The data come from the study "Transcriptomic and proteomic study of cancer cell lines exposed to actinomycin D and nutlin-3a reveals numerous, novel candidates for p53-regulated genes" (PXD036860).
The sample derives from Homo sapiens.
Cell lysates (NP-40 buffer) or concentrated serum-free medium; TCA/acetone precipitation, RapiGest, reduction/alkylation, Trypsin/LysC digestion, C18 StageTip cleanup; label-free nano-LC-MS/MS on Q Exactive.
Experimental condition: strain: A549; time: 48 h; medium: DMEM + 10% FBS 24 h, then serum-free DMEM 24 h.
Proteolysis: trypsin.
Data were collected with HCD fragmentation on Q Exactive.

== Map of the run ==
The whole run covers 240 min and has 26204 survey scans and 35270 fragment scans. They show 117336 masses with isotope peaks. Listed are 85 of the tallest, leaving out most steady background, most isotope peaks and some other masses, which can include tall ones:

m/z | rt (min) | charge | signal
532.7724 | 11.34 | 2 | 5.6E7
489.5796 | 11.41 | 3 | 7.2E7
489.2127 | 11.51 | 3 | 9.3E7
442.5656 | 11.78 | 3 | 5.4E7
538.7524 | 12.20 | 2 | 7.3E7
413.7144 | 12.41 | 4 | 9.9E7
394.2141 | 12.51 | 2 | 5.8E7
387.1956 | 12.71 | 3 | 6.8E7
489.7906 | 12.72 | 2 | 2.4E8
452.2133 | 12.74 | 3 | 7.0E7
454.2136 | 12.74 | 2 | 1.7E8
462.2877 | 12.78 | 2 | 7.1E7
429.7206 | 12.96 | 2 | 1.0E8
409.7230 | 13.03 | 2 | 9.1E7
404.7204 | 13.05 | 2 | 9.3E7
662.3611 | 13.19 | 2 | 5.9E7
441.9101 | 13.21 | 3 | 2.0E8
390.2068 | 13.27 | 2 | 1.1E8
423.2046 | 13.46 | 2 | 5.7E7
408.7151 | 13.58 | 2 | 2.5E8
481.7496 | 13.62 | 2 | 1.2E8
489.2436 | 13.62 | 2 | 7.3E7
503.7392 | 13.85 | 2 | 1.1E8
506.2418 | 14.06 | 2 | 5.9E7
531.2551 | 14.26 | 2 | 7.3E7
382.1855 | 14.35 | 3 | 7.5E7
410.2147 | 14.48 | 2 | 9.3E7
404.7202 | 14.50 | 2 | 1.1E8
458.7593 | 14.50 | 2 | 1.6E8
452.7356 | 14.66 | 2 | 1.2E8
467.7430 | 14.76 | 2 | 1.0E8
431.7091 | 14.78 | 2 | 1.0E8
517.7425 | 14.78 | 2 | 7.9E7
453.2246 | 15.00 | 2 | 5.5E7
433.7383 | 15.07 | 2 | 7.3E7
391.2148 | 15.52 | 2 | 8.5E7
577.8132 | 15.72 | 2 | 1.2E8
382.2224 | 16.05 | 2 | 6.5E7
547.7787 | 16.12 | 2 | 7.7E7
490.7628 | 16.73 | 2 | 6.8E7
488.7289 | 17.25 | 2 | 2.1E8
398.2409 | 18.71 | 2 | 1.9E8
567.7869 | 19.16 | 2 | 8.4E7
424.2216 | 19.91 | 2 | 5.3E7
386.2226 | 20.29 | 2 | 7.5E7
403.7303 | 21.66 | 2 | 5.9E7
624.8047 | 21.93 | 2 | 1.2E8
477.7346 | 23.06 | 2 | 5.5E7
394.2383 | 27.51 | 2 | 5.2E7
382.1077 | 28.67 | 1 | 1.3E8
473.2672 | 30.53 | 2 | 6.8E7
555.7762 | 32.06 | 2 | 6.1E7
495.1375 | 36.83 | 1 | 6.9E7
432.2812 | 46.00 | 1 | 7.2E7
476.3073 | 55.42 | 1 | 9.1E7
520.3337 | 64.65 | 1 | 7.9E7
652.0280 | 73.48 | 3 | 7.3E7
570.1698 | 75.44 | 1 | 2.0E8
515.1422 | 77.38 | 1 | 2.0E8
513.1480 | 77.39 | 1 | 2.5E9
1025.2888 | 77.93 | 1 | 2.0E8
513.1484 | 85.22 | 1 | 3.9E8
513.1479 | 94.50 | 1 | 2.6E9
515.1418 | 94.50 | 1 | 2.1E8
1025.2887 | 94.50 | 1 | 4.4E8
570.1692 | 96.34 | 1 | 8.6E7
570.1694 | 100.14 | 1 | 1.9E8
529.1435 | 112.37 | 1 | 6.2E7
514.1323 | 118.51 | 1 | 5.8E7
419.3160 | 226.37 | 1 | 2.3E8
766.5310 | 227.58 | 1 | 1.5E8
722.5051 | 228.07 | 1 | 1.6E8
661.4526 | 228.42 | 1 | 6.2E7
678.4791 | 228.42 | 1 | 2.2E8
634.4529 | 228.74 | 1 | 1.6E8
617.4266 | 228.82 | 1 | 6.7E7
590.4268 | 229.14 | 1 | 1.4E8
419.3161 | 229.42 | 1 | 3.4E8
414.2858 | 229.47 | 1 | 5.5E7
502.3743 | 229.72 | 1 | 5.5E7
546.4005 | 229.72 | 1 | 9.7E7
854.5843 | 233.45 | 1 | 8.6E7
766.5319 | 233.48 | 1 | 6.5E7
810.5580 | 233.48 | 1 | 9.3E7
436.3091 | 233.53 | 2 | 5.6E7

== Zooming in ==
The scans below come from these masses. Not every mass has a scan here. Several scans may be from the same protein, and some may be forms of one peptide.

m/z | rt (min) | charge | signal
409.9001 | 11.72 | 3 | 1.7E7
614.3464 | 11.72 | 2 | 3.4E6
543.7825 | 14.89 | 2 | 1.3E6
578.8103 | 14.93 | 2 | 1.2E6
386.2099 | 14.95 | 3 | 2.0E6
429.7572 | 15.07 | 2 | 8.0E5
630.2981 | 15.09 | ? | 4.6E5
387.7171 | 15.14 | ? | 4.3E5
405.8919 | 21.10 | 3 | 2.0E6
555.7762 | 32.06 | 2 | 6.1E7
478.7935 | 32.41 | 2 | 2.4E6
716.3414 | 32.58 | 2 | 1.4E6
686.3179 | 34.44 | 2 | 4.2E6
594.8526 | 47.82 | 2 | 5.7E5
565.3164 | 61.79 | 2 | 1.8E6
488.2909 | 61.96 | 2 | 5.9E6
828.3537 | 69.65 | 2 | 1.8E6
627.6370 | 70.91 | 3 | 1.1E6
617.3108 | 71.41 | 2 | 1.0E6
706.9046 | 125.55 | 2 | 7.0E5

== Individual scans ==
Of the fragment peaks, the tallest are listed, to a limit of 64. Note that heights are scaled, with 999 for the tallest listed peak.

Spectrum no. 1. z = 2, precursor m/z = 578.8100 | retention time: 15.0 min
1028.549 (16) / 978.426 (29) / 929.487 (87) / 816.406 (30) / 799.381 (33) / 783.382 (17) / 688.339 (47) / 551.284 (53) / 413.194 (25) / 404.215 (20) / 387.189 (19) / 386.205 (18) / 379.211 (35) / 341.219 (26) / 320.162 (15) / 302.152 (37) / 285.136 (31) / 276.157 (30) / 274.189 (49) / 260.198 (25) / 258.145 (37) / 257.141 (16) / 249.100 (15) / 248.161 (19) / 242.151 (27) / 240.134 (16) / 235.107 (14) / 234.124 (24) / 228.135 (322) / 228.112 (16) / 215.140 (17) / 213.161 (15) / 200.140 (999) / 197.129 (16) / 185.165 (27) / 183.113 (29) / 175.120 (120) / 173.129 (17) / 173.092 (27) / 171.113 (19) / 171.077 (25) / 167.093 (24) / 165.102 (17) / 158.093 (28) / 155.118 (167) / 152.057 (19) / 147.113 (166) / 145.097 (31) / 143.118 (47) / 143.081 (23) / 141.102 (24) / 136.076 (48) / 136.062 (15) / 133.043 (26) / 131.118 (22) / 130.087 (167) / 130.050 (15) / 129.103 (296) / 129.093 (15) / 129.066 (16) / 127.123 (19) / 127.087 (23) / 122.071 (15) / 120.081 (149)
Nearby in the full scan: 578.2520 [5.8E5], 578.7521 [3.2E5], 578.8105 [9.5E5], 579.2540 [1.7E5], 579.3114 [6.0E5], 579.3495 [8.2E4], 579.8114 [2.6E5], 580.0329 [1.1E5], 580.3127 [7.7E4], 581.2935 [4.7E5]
Peak annotations:
y1: 147.113
y2: 276.157
y3: 404.215
y4: 551.284
y5: 688.339
y6: 816.406
y7: 929.487
y8: 1028.549
b1: 129.066
b2: 228.135
b3: 341.219
y1-H2O: 129.103
y1-NH3: 130.087
y2-H2O: 258.145
y3-H2O: 386.205
y3-NH3: 387.189
y6-NH3: 799.381
a2: 200.140
int. VI-CO: 185.165
int. VI: 213.161
int. IQ: 242.151
int. HF-CO: 257.141
int. HF: 285.136
int. IQH: 379.211
int. QHF: 413.194
immonium F: 120.081
Suggested sequence: [Carbamidomethyl]-AVIQHFQEK (90%)
Protein: Amyloid-beta precursor protein (APP, P05067)

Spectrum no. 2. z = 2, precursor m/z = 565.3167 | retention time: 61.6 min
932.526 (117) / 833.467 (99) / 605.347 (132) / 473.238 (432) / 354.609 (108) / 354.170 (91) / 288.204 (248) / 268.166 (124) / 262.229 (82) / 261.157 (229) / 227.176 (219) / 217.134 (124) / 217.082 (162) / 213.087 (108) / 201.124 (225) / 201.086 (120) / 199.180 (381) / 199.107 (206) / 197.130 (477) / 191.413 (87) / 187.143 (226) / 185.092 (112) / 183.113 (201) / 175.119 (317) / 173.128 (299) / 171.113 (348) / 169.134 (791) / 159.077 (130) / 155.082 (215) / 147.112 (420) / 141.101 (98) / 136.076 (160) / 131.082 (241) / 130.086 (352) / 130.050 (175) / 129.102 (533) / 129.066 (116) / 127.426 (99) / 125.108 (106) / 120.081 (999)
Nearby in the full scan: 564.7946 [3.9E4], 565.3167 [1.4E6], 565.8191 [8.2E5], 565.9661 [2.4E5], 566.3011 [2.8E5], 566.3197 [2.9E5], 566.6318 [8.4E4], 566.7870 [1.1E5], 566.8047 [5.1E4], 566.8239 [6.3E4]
Peak annotations: nothing assigned
Suggested sequence: no reliable match

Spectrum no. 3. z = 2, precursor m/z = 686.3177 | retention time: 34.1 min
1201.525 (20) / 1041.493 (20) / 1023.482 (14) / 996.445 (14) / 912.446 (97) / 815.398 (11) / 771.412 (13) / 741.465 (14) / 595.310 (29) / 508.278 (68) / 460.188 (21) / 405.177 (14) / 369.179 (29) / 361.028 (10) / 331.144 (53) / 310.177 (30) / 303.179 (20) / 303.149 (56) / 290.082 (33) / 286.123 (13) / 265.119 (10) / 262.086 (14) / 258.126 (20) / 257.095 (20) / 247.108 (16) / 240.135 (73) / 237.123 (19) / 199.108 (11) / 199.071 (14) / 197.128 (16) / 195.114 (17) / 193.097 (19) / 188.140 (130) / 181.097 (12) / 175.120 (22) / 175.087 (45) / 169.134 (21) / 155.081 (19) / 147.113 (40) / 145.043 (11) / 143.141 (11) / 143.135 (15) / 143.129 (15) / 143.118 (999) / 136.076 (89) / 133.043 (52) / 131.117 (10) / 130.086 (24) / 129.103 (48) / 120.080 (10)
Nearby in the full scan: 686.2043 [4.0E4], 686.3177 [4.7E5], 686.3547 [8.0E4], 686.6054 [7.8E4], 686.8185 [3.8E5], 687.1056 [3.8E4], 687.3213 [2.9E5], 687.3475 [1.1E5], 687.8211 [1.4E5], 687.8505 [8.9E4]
Peak annotations:
y1: 147.113
y2: 310.177
y4: 508.278
y5: 595.310
y7: 815.398
y8: 912.446
y9: 1041.493
y10: 1201.525
b2: 331.144
b3: 460.188
y1-H2O: 129.103
y1-NH3: 130.086
y9-H2O: 1023.482
a1: 143.118
a2: 303.149
int. PG: 155.081
int. PT-H2O: 181.097
int. PT: 199.108
int. TY-CO: 237.123
int. TY-H2O: 247.108
int. C[Carbamidomethyl]E-CO: 262.086
int. TY: 265.119
int. C[Carbamidomethyl]E: 290.082
int. PGYS: 405.177
immonium C(cam): 133.043
immonium Y: 136.076
Suggested sequence: [Carbamidomethyl]-IC[Carbamidomethyl]EPGYSPTYK (90%)
Protein: Cathepsin B (CTSB, P07858)

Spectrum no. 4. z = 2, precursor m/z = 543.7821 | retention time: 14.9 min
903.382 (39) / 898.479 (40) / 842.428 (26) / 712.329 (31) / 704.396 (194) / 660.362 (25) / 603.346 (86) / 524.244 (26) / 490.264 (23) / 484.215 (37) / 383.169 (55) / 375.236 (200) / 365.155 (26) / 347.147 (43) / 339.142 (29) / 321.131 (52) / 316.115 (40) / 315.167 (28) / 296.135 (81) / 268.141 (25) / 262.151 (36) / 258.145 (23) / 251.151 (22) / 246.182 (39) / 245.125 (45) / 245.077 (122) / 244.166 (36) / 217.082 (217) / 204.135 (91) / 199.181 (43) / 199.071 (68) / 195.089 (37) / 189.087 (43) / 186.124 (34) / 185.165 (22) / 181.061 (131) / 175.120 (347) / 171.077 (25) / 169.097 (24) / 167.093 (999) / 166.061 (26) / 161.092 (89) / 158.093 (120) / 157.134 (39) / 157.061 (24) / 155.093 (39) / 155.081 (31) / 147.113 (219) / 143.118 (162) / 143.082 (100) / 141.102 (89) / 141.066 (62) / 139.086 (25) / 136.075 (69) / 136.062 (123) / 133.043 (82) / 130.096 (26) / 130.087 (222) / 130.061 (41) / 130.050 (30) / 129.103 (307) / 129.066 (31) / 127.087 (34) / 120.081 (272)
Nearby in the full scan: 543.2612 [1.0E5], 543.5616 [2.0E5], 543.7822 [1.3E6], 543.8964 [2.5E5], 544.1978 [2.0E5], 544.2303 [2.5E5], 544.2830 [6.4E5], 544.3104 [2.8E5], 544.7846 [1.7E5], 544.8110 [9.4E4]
Peak annotations:
y1: 175.120
y2: 262.151
y3: 375.236
y4: 490.264
y5: 603.346
y6: 704.396
y7: 898.479
b2: 189.087
b3: 383.169
b4: 484.215
b6: 712.329
y1-NH3: 158.093
y2-NH3: 245.125
b2-H2O: 171.077
b3-H2O: 365.155
a2: 161.092
int. H[Carbamidomethyl]TLD: 524.244
Suggested sequence: STH[Carbamidomethyl]TLDLSR (90%)
Protein: Galectin-3-binding protein (LGALS3BP, Q08380)

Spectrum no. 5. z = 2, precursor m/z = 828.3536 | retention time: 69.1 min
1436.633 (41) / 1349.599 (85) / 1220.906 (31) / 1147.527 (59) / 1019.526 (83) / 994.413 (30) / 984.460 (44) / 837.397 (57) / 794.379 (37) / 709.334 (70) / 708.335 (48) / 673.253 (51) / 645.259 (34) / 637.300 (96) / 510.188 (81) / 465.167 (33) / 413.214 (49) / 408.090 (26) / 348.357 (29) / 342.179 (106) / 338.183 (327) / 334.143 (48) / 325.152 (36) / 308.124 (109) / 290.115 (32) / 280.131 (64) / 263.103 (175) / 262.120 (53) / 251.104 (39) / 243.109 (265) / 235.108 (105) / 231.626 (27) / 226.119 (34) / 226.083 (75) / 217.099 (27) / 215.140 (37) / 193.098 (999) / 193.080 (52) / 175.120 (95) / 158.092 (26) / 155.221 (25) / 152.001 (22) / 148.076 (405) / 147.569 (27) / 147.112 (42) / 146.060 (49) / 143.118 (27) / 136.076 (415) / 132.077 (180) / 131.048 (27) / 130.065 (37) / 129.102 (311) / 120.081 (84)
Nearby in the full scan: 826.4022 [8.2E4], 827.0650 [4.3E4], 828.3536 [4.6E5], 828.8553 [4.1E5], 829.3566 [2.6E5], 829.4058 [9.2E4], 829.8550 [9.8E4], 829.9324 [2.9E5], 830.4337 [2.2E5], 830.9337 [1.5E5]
Peak annotations:
y1: 175.120
y2: 338.183
y5: 637.300
y6: 708.335
b2: 308.124
b4: 510.188
b5: 673.253
y1-NH3: 158.092
b2-H2O: 290.115
a1: 193.098
a2: 280.131
a5: 645.259
immonium F: 120.081
immonium Y: 136.076
Suggested sequence: [Carbamidomethyl]-YSSDYFQAPSDYR (75%)
Protein: Galectin-3-binding protein (LGALS3BP, Q08380), if the peptide is right

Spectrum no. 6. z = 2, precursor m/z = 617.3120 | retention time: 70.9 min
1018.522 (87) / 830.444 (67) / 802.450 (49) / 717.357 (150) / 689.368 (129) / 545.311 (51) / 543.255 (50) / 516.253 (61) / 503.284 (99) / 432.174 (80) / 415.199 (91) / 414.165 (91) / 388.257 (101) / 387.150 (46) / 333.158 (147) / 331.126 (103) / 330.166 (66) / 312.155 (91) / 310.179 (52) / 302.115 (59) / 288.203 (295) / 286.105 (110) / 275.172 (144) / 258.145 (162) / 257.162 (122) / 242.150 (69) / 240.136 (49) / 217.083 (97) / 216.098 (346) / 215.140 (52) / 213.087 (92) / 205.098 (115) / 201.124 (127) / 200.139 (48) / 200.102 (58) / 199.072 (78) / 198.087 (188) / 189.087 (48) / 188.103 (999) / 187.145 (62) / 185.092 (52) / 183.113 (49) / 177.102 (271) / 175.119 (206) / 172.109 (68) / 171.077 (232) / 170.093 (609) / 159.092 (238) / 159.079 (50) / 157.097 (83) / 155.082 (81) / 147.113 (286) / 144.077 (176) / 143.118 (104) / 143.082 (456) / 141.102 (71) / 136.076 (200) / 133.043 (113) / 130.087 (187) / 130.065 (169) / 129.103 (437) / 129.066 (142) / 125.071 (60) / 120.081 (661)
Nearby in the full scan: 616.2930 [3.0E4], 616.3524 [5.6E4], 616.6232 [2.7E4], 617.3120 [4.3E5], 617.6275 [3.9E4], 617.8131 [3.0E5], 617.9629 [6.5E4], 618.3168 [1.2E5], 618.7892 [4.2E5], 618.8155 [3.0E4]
Peak annotations:
y1: 147.113
y2: 275.172
y3: 388.257
y4: 503.284
y5: 689.368
y6: 802.450
y8: 1018.522
b2: 216.098
b3: 331.126
b4: 432.174
y1-H2O: 129.103
y1-NH3: 130.087
y2-H2O: 257.162
y2-NH3: 258.145
b2-H2O: 198.087
b4-H2O: 414.165
a2: 188.103
int. DTL-H2O: 312.155
int. DTL: 330.166
int. LWD: 415.199
int. WDIQ: 543.255
immonium W: 159.092
Suggested sequence: [Carbamidomethyl]-SADTLWDIQK (70%)
Protein: L-lactate dehydrogenase B chain (LDHB, P07195), if the peptide is right

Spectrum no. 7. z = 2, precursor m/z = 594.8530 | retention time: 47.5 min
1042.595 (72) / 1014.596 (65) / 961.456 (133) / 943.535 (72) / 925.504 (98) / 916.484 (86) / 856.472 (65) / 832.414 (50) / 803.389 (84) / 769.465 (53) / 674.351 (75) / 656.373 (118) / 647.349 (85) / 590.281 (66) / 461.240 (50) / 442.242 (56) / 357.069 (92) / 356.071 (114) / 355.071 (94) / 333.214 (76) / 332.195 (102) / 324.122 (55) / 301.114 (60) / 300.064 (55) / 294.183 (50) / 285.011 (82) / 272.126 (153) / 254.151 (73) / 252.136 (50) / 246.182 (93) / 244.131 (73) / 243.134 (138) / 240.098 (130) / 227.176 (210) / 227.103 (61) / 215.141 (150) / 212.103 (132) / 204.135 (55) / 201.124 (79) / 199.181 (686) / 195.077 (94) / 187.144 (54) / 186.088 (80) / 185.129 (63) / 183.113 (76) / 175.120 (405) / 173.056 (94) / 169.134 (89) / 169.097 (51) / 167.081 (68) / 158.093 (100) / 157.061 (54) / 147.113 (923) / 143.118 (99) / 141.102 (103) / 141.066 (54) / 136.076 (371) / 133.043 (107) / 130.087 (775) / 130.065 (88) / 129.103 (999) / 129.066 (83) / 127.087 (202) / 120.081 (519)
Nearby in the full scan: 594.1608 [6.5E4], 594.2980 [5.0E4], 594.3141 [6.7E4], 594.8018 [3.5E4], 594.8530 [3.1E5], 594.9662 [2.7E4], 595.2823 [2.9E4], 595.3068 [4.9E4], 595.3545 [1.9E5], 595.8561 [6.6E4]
Peak annotations:
y1: 147.113
y2: 246.182
y3: 333.214
b3: 442.242
b5: 656.373
b6: 769.465
b8: 943.535
b9: 1042.595
y1-H2O: 129.103
y1-NH3: 130.087
b8-H2O: 925.504
a9: 1014.596
Suggested sequence: [Carbamidomethyl]-RIDITLSSVK (50%); RID[Carbamidomethyl]ITLSSVK (15%)
Too few site-determining ions to place the modification firmly.
Protein: Galectin-3-binding protein (LGALS3BP, Q08380), if the peptide is right

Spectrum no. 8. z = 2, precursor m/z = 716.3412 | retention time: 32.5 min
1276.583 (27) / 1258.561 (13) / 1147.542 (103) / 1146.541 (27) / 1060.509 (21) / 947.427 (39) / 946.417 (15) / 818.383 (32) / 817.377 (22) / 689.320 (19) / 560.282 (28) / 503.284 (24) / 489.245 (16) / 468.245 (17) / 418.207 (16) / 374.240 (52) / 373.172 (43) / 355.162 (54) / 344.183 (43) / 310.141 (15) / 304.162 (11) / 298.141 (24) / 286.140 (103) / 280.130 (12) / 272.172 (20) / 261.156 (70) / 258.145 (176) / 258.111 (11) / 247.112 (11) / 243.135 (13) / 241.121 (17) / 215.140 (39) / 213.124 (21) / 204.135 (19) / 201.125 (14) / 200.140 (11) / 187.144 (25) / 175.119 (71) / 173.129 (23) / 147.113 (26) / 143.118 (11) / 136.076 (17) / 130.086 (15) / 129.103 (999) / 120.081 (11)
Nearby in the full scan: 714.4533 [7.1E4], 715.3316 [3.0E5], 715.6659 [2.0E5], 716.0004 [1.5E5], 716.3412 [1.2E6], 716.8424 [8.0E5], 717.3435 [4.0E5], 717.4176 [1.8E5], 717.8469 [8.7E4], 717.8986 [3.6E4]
Peak annotations:
y1: 175.119
y2: 304.162
y3: 418.207
y4: 489.245
y5: 560.282
y6: 689.320
y7: 817.377
y8: 946.417
y10: 1146.541
b2: 286.140
b3: 373.172
y11-NH3: 1258.561
b3-H2O: 355.162
b4-H2O: 468.245
a1: 129.103
a2: 258.145
int. SL-CO: 173.129
int. SL: 201.125
int. LE-CO: 215.140
int. LE: 243.135
int. EQ: 258.111
Suggested sequence: [Carbamidomethyl]-VESLEQEAANER (70%)
Protein: Amyloid-beta precursor protein (APP, P05067), if the peptide is right

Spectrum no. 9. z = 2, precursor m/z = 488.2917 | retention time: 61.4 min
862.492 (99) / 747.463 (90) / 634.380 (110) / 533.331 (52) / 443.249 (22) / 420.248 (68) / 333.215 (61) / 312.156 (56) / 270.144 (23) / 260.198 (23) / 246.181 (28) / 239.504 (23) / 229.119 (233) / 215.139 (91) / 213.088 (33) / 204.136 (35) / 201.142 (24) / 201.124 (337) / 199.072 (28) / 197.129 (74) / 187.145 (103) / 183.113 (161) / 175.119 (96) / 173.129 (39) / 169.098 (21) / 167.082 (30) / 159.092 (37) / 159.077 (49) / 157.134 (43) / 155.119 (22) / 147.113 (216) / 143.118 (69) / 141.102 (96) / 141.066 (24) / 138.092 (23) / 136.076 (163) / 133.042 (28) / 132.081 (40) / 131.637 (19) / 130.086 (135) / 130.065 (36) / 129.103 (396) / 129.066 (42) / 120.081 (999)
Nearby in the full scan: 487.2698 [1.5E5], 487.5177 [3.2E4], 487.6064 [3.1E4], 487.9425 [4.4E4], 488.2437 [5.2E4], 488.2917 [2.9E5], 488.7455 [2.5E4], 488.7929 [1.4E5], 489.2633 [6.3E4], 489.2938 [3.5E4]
Peak annotations:
y1: 147.113
y2: 246.181
y3: 333.215
y4: 420.248
y5: 533.331
y6: 634.380
y7: 747.463
y8: 862.492
b2: 229.119
b4: 443.249
y1-H2O: 129.103
y1-NH3: 130.086
a2: 201.124
Suggested sequence: IDITLSSVK (99%)
Protein: Galectin-3-binding protein (LGALS3BP, Q08380)

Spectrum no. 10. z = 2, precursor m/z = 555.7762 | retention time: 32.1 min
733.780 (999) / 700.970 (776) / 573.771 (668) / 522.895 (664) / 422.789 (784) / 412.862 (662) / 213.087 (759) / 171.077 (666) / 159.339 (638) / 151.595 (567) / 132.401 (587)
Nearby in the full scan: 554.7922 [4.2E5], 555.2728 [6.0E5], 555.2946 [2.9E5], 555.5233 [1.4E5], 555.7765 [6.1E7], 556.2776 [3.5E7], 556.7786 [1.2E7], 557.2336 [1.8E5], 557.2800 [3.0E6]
Peak annotations:
b2: 213.087
Suggested sequence: DPTTEYTKR (60%)
Protein: Leucine-rich repeat transmembrane neuronal protein 2 (LRRTM2, O43300), if the peptide is right

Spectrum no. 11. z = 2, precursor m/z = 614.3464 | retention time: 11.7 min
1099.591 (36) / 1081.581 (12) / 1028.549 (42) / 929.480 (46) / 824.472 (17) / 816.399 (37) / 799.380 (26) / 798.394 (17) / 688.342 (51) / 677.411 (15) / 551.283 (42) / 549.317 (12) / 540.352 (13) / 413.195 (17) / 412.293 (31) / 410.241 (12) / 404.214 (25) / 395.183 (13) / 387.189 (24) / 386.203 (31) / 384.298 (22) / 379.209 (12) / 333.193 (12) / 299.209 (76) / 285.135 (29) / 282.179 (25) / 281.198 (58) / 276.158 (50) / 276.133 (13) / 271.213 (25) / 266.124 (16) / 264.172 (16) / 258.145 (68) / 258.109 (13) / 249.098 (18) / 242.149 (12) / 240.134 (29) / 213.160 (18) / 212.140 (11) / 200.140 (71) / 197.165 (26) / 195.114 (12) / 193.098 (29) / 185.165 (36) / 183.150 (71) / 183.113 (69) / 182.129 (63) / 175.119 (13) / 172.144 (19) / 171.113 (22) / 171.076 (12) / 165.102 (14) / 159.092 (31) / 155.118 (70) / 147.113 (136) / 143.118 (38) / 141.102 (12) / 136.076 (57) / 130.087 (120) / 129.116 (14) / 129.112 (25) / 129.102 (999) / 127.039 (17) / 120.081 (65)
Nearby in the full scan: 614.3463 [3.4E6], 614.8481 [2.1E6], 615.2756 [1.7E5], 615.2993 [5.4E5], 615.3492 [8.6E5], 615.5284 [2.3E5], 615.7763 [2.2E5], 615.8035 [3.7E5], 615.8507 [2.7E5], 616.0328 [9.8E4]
Relative to scan 1, this peptide measures about 71.07 Da heavier. Recurring here: that scan's y1, y2, y3, y4, y5, y6, y7 and y8. Moved by the same mass: scan 1's b1 to 200.140 (b2 here), b2 to 299.209 (b3 here), b3 to 412.293 (b4 here).
Peak annotations:
y1: 147.113
y2: 276.158
y3: 404.214
y4: 551.283
y5: 688.342
y6: 816.399
y7: 929.480
y8: 1028.549
y9: 1099.591
b2: 200.140
b3: 299.209
b4: 412.293
b5: 540.352
b6: 677.411
b7: 824.472
b9: 1081.581
y1-H2O: 129.102
y1-NH3: 130.087
y2-H2O: 258.145
y3-H2O: 386.203
y3-NH3: 387.189
y6-H2O: 798.394
y6-NH3: 799.380
b2-H2O: 182.129
b2-NH3: 183.113
b3-H2O: 281.198
b3-NH3: 282.179
a2: 172.144
a3: 271.213
a4: 384.298
int. AV-CO: 143.118
int. AV: 171.113
int. VI-CO: 185.165
int. VI: 213.160
int. IQ: 242.149
int. QE: 258.109
int. QH: 266.124
int. FQ: 276.133
int. HF: 285.135
int. IQH: 379.209
int. QHF: 413.195
immonium F: 120.081
Suggested sequence: KAVIQHFQEK (99%)
Protein: Amyloid-beta precursor protein (APP, P05067)

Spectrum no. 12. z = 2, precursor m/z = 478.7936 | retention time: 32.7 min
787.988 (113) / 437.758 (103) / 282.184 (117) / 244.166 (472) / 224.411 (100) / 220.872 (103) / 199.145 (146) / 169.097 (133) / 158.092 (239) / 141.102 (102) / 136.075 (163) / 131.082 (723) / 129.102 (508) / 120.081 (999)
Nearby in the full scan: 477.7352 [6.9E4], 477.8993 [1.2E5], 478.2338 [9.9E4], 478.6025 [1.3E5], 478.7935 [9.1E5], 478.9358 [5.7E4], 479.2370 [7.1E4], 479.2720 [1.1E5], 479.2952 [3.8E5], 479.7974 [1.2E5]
Peak annotations:
y2: 244.166
y1-H2O: 129.102
Suggested sequence: KVIEDKPK (60%)
Protein: Sperm-associated antigen 17 (SPAG17, Q6Q759), if the peptide is right

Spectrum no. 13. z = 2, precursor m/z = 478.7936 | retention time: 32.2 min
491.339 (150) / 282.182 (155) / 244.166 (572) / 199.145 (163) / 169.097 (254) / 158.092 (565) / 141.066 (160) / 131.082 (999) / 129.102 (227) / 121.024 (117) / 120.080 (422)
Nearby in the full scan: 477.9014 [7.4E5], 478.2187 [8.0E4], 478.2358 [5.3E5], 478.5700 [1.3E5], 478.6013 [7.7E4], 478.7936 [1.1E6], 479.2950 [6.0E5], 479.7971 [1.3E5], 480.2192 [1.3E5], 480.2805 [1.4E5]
Peak annotations:
y2: 244.166
y1-H2O: 129.102
Suggested sequence: KVIEDKPK (60%)
Protein: Sperm-associated antigen 17 (SPAG17, Q6Q759), if the peptide is right

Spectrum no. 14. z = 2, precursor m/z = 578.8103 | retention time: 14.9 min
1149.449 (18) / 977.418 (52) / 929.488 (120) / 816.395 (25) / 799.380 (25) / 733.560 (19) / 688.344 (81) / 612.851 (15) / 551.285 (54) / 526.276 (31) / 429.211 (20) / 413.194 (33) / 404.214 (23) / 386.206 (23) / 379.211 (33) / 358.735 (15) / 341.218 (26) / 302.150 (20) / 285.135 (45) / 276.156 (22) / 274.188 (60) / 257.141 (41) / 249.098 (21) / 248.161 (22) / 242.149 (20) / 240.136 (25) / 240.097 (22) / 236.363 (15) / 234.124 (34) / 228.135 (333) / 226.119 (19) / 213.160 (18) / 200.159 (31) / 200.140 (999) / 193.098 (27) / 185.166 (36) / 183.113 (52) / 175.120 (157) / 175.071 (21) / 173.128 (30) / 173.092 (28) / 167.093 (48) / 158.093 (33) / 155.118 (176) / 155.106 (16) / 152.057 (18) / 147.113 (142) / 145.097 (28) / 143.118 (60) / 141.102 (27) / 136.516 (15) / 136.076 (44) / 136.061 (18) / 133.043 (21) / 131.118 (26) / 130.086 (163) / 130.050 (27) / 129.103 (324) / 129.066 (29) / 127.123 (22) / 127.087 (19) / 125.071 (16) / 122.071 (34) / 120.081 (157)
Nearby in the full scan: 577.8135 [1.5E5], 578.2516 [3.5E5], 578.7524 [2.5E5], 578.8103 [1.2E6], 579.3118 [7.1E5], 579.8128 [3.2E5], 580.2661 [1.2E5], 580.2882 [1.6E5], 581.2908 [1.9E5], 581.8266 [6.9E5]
Same precursor as scan 1 and at about the same time. Shared peaks include scan 1's b3, y1, y2, y3, y4, y5, y6 and y7.
Peak annotations:
y1: 147.113
y2: 276.156
y3: 404.214
y4: 551.285
y5: 688.344
y6: 816.395
y7: 929.488
b1: 129.066
b2: 228.135
b3: 341.218
y1-H2O: 129.103
y1-NH3: 130.086
y3-H2O: 386.206
y6-NH3: 799.380
a2: 200.140
int. VI-CO: 185.166
int. VI: 213.160
int. IQ: 242.149
int. HF-CO: 257.141
int. HF: 285.135
int. IQH: 379.211
int. QHF: 413.194
int. IQHF: 526.276
immonium F: 120.081
Suggested sequence: [Carbamidomethyl]-AVIQHFQEK (85%)
Protein: Amyloid-beta precursor protein (APP, P05067)

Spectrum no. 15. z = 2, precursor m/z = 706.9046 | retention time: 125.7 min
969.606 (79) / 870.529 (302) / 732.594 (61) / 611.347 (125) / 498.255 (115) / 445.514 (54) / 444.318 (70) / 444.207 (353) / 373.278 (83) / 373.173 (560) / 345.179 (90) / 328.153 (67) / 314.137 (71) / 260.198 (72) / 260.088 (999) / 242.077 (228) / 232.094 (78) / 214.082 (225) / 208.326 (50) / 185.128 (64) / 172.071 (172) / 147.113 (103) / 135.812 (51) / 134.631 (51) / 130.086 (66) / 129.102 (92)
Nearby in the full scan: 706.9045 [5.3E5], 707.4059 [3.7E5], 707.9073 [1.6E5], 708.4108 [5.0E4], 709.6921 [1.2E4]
Peak annotations:
y1: 147.113
y2: 260.198
y3: 373.278
y4: 444.318
y8: 870.529
y9: 969.606
b2: 260.088
b3: 373.173
b4: 444.207
y1-H2O: 129.102
y1-NH3: 130.086
b2-H2O: 242.077
a2: 232.094
a3: 345.179
int. LA: 185.128
int. PSE: 314.137
int. PSELA: 498.255
Suggested sequence: [Carbamidomethyl]-SDLAVPSELALLK (75%)
Protein: Galectin-3-binding protein (LGALS3BP, Q08380), if the peptide is right

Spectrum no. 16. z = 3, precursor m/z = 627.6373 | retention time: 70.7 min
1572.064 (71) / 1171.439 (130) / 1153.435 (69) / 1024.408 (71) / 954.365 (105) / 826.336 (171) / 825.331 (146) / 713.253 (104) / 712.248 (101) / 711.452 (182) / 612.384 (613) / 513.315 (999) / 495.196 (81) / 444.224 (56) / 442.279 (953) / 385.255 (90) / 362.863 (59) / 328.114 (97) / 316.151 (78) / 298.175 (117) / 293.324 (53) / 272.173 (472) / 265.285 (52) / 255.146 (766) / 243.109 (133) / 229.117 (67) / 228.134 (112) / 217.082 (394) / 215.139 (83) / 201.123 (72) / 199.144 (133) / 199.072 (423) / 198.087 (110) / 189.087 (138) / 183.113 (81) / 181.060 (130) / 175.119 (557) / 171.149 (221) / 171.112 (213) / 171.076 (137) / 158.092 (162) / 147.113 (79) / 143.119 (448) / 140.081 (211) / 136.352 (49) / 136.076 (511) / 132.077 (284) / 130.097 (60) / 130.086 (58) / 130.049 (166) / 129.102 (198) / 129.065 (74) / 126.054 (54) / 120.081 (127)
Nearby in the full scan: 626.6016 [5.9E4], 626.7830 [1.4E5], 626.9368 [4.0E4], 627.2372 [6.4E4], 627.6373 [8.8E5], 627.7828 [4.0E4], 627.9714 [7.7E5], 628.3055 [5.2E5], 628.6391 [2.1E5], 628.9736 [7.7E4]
Peak annotations:
y1: 175.119
y2: 272.173
y3: 385.255
y4: 442.279
y5: 513.315
y6: 612.384
y7: 711.452
b2: 243.109
b4: 495.196
b5^2: 328.114
b6: 712.248
b7: 825.331
y1-NH3: 158.092
y2-NH3: 255.146
int. AG: 129.065
int. GI-CO: 143.119
int. GI: 171.112
int. VV-CO: 171.149
int. ES-CO: 189.087
int. ES-H2O: 199.072
int. VV: 199.144
int. EV-CO: 201.123
int. ES: 217.082
int. VAG: 228.134
int. EV: 229.117
int. SEV: 316.151
Suggested sequence: [Carbamidomethyl]-GQDHC[Carbamidomethyl]GIESEVVAGIPR (75%)
Protein: Cathepsin B (CTSB, P07858), if the peptide is right

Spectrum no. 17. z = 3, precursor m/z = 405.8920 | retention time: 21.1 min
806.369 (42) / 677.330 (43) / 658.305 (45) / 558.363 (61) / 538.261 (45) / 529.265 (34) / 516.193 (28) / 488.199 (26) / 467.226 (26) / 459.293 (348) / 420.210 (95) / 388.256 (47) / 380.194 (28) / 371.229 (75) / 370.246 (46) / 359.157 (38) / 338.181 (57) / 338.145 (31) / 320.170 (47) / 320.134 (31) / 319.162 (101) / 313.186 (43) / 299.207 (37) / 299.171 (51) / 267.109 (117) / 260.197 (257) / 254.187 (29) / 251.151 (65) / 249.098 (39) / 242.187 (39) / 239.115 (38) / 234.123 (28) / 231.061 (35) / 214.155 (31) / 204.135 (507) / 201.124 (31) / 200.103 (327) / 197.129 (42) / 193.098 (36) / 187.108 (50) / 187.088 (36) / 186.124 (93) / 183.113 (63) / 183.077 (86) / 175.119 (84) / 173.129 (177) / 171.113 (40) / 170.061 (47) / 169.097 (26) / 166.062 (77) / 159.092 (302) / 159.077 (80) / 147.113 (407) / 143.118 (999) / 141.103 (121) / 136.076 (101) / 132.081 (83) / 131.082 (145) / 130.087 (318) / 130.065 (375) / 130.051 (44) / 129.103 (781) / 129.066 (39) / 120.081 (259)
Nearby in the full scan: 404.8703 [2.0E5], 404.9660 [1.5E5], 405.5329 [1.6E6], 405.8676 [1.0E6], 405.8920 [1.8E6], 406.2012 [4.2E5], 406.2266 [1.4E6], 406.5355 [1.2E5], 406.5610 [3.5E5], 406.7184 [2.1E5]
Peak annotations:
y1: 147.113
y2: 260.197
y3: 388.256
y4: 459.293
y5: 558.363
b1: 171.113
b2: 299.207
b4: 529.265
b5: 658.305
y1-H2O: 129.103
y1-NH3: 130.087
y2-H2O: 242.187
y3-H2O: 370.246
y3-NH3: 371.229
b2-H2O^2: 141.103
a1: 143.118
int. VAQ: 299.171
int. AQL: 313.186
int. KDD: 359.157
int. KDDE: 488.199
Suggested sequence: [Carbamidomethyl]-LKDDEVAQLK (80%)
Protein: L-lactate dehydrogenase B chain (LDHB, P07195), if the peptide is right

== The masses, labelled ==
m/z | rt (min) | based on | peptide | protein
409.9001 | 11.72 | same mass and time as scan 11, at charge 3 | KAVIQHFQEK | APP
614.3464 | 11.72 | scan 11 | KAVIQHFQEK | APP
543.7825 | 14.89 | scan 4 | STH[Carbamidomethyl]TLDLSR | LGALS3BP
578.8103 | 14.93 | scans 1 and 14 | [Carbamidomethyl]-AVIQHFQEK | APP
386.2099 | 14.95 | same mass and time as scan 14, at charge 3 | [Carbamidomethyl]-AVIQHFQEK | APP
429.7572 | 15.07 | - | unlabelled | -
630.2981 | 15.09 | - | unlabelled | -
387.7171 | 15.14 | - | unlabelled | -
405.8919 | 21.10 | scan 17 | [Carbamidomethyl]-LKDDEVAQLK (uncertain) | LDHB, if the peptide is right
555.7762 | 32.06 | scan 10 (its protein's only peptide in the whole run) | DPTTEYTKR (uncertain) | LRRTM2, if the peptide is right (rests on one peptide)
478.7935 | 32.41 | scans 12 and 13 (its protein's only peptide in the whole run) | KVIEDKPK (uncertain) | SPAG17, if the peptide is right (rests on one peptide)
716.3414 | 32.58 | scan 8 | [Carbamidomethyl]-VESLEQEAANER (uncertain) | APP, if the peptide is right
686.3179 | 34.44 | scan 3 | [Carbamidomethyl]-IC[Carbamidomethyl]EPGYSPTYK | CTSB
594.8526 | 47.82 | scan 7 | [Carbamidomethyl]-RIDITLSSVK (uncertain) | LGALS3BP, if the peptide is right
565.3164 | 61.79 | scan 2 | unlabelled | -
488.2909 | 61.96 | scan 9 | IDITLSSVK | LGALS3BP
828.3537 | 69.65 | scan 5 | [Carbamidomethyl]-YSSDYFQAPSDYR (uncertain) | LGALS3BP, if the peptide is right
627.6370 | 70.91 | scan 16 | [Carbamidomethyl]-GQDHC[Carbamidomethyl]GIESEVVAGIPR (uncertain) | CTSB, if the peptide is right
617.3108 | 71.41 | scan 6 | [Carbamidomethyl]-SADTLWDIQK (uncertain) | LDHB, if the peptide is right
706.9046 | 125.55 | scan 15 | [Carbamidomethyl]-SDLAVPSELALLK (uncertain) | LGALS3BP, if the peptide is right

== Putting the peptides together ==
- Scans 1, 11 and 14: 2 peptides of Amyloid-beta precursor protein (APP, P05067). These scans cover residues 429-438 of its 770 residues. Scan 8 may belong here too.
- Scans 4 and 9: 2 peptides of Galectin-3-binding protein (LGALS3BP, Q08380). These scans cover residues 129-137 and 217-225 of its 585 residues. Scans 5, 7 and 15 may belong here too.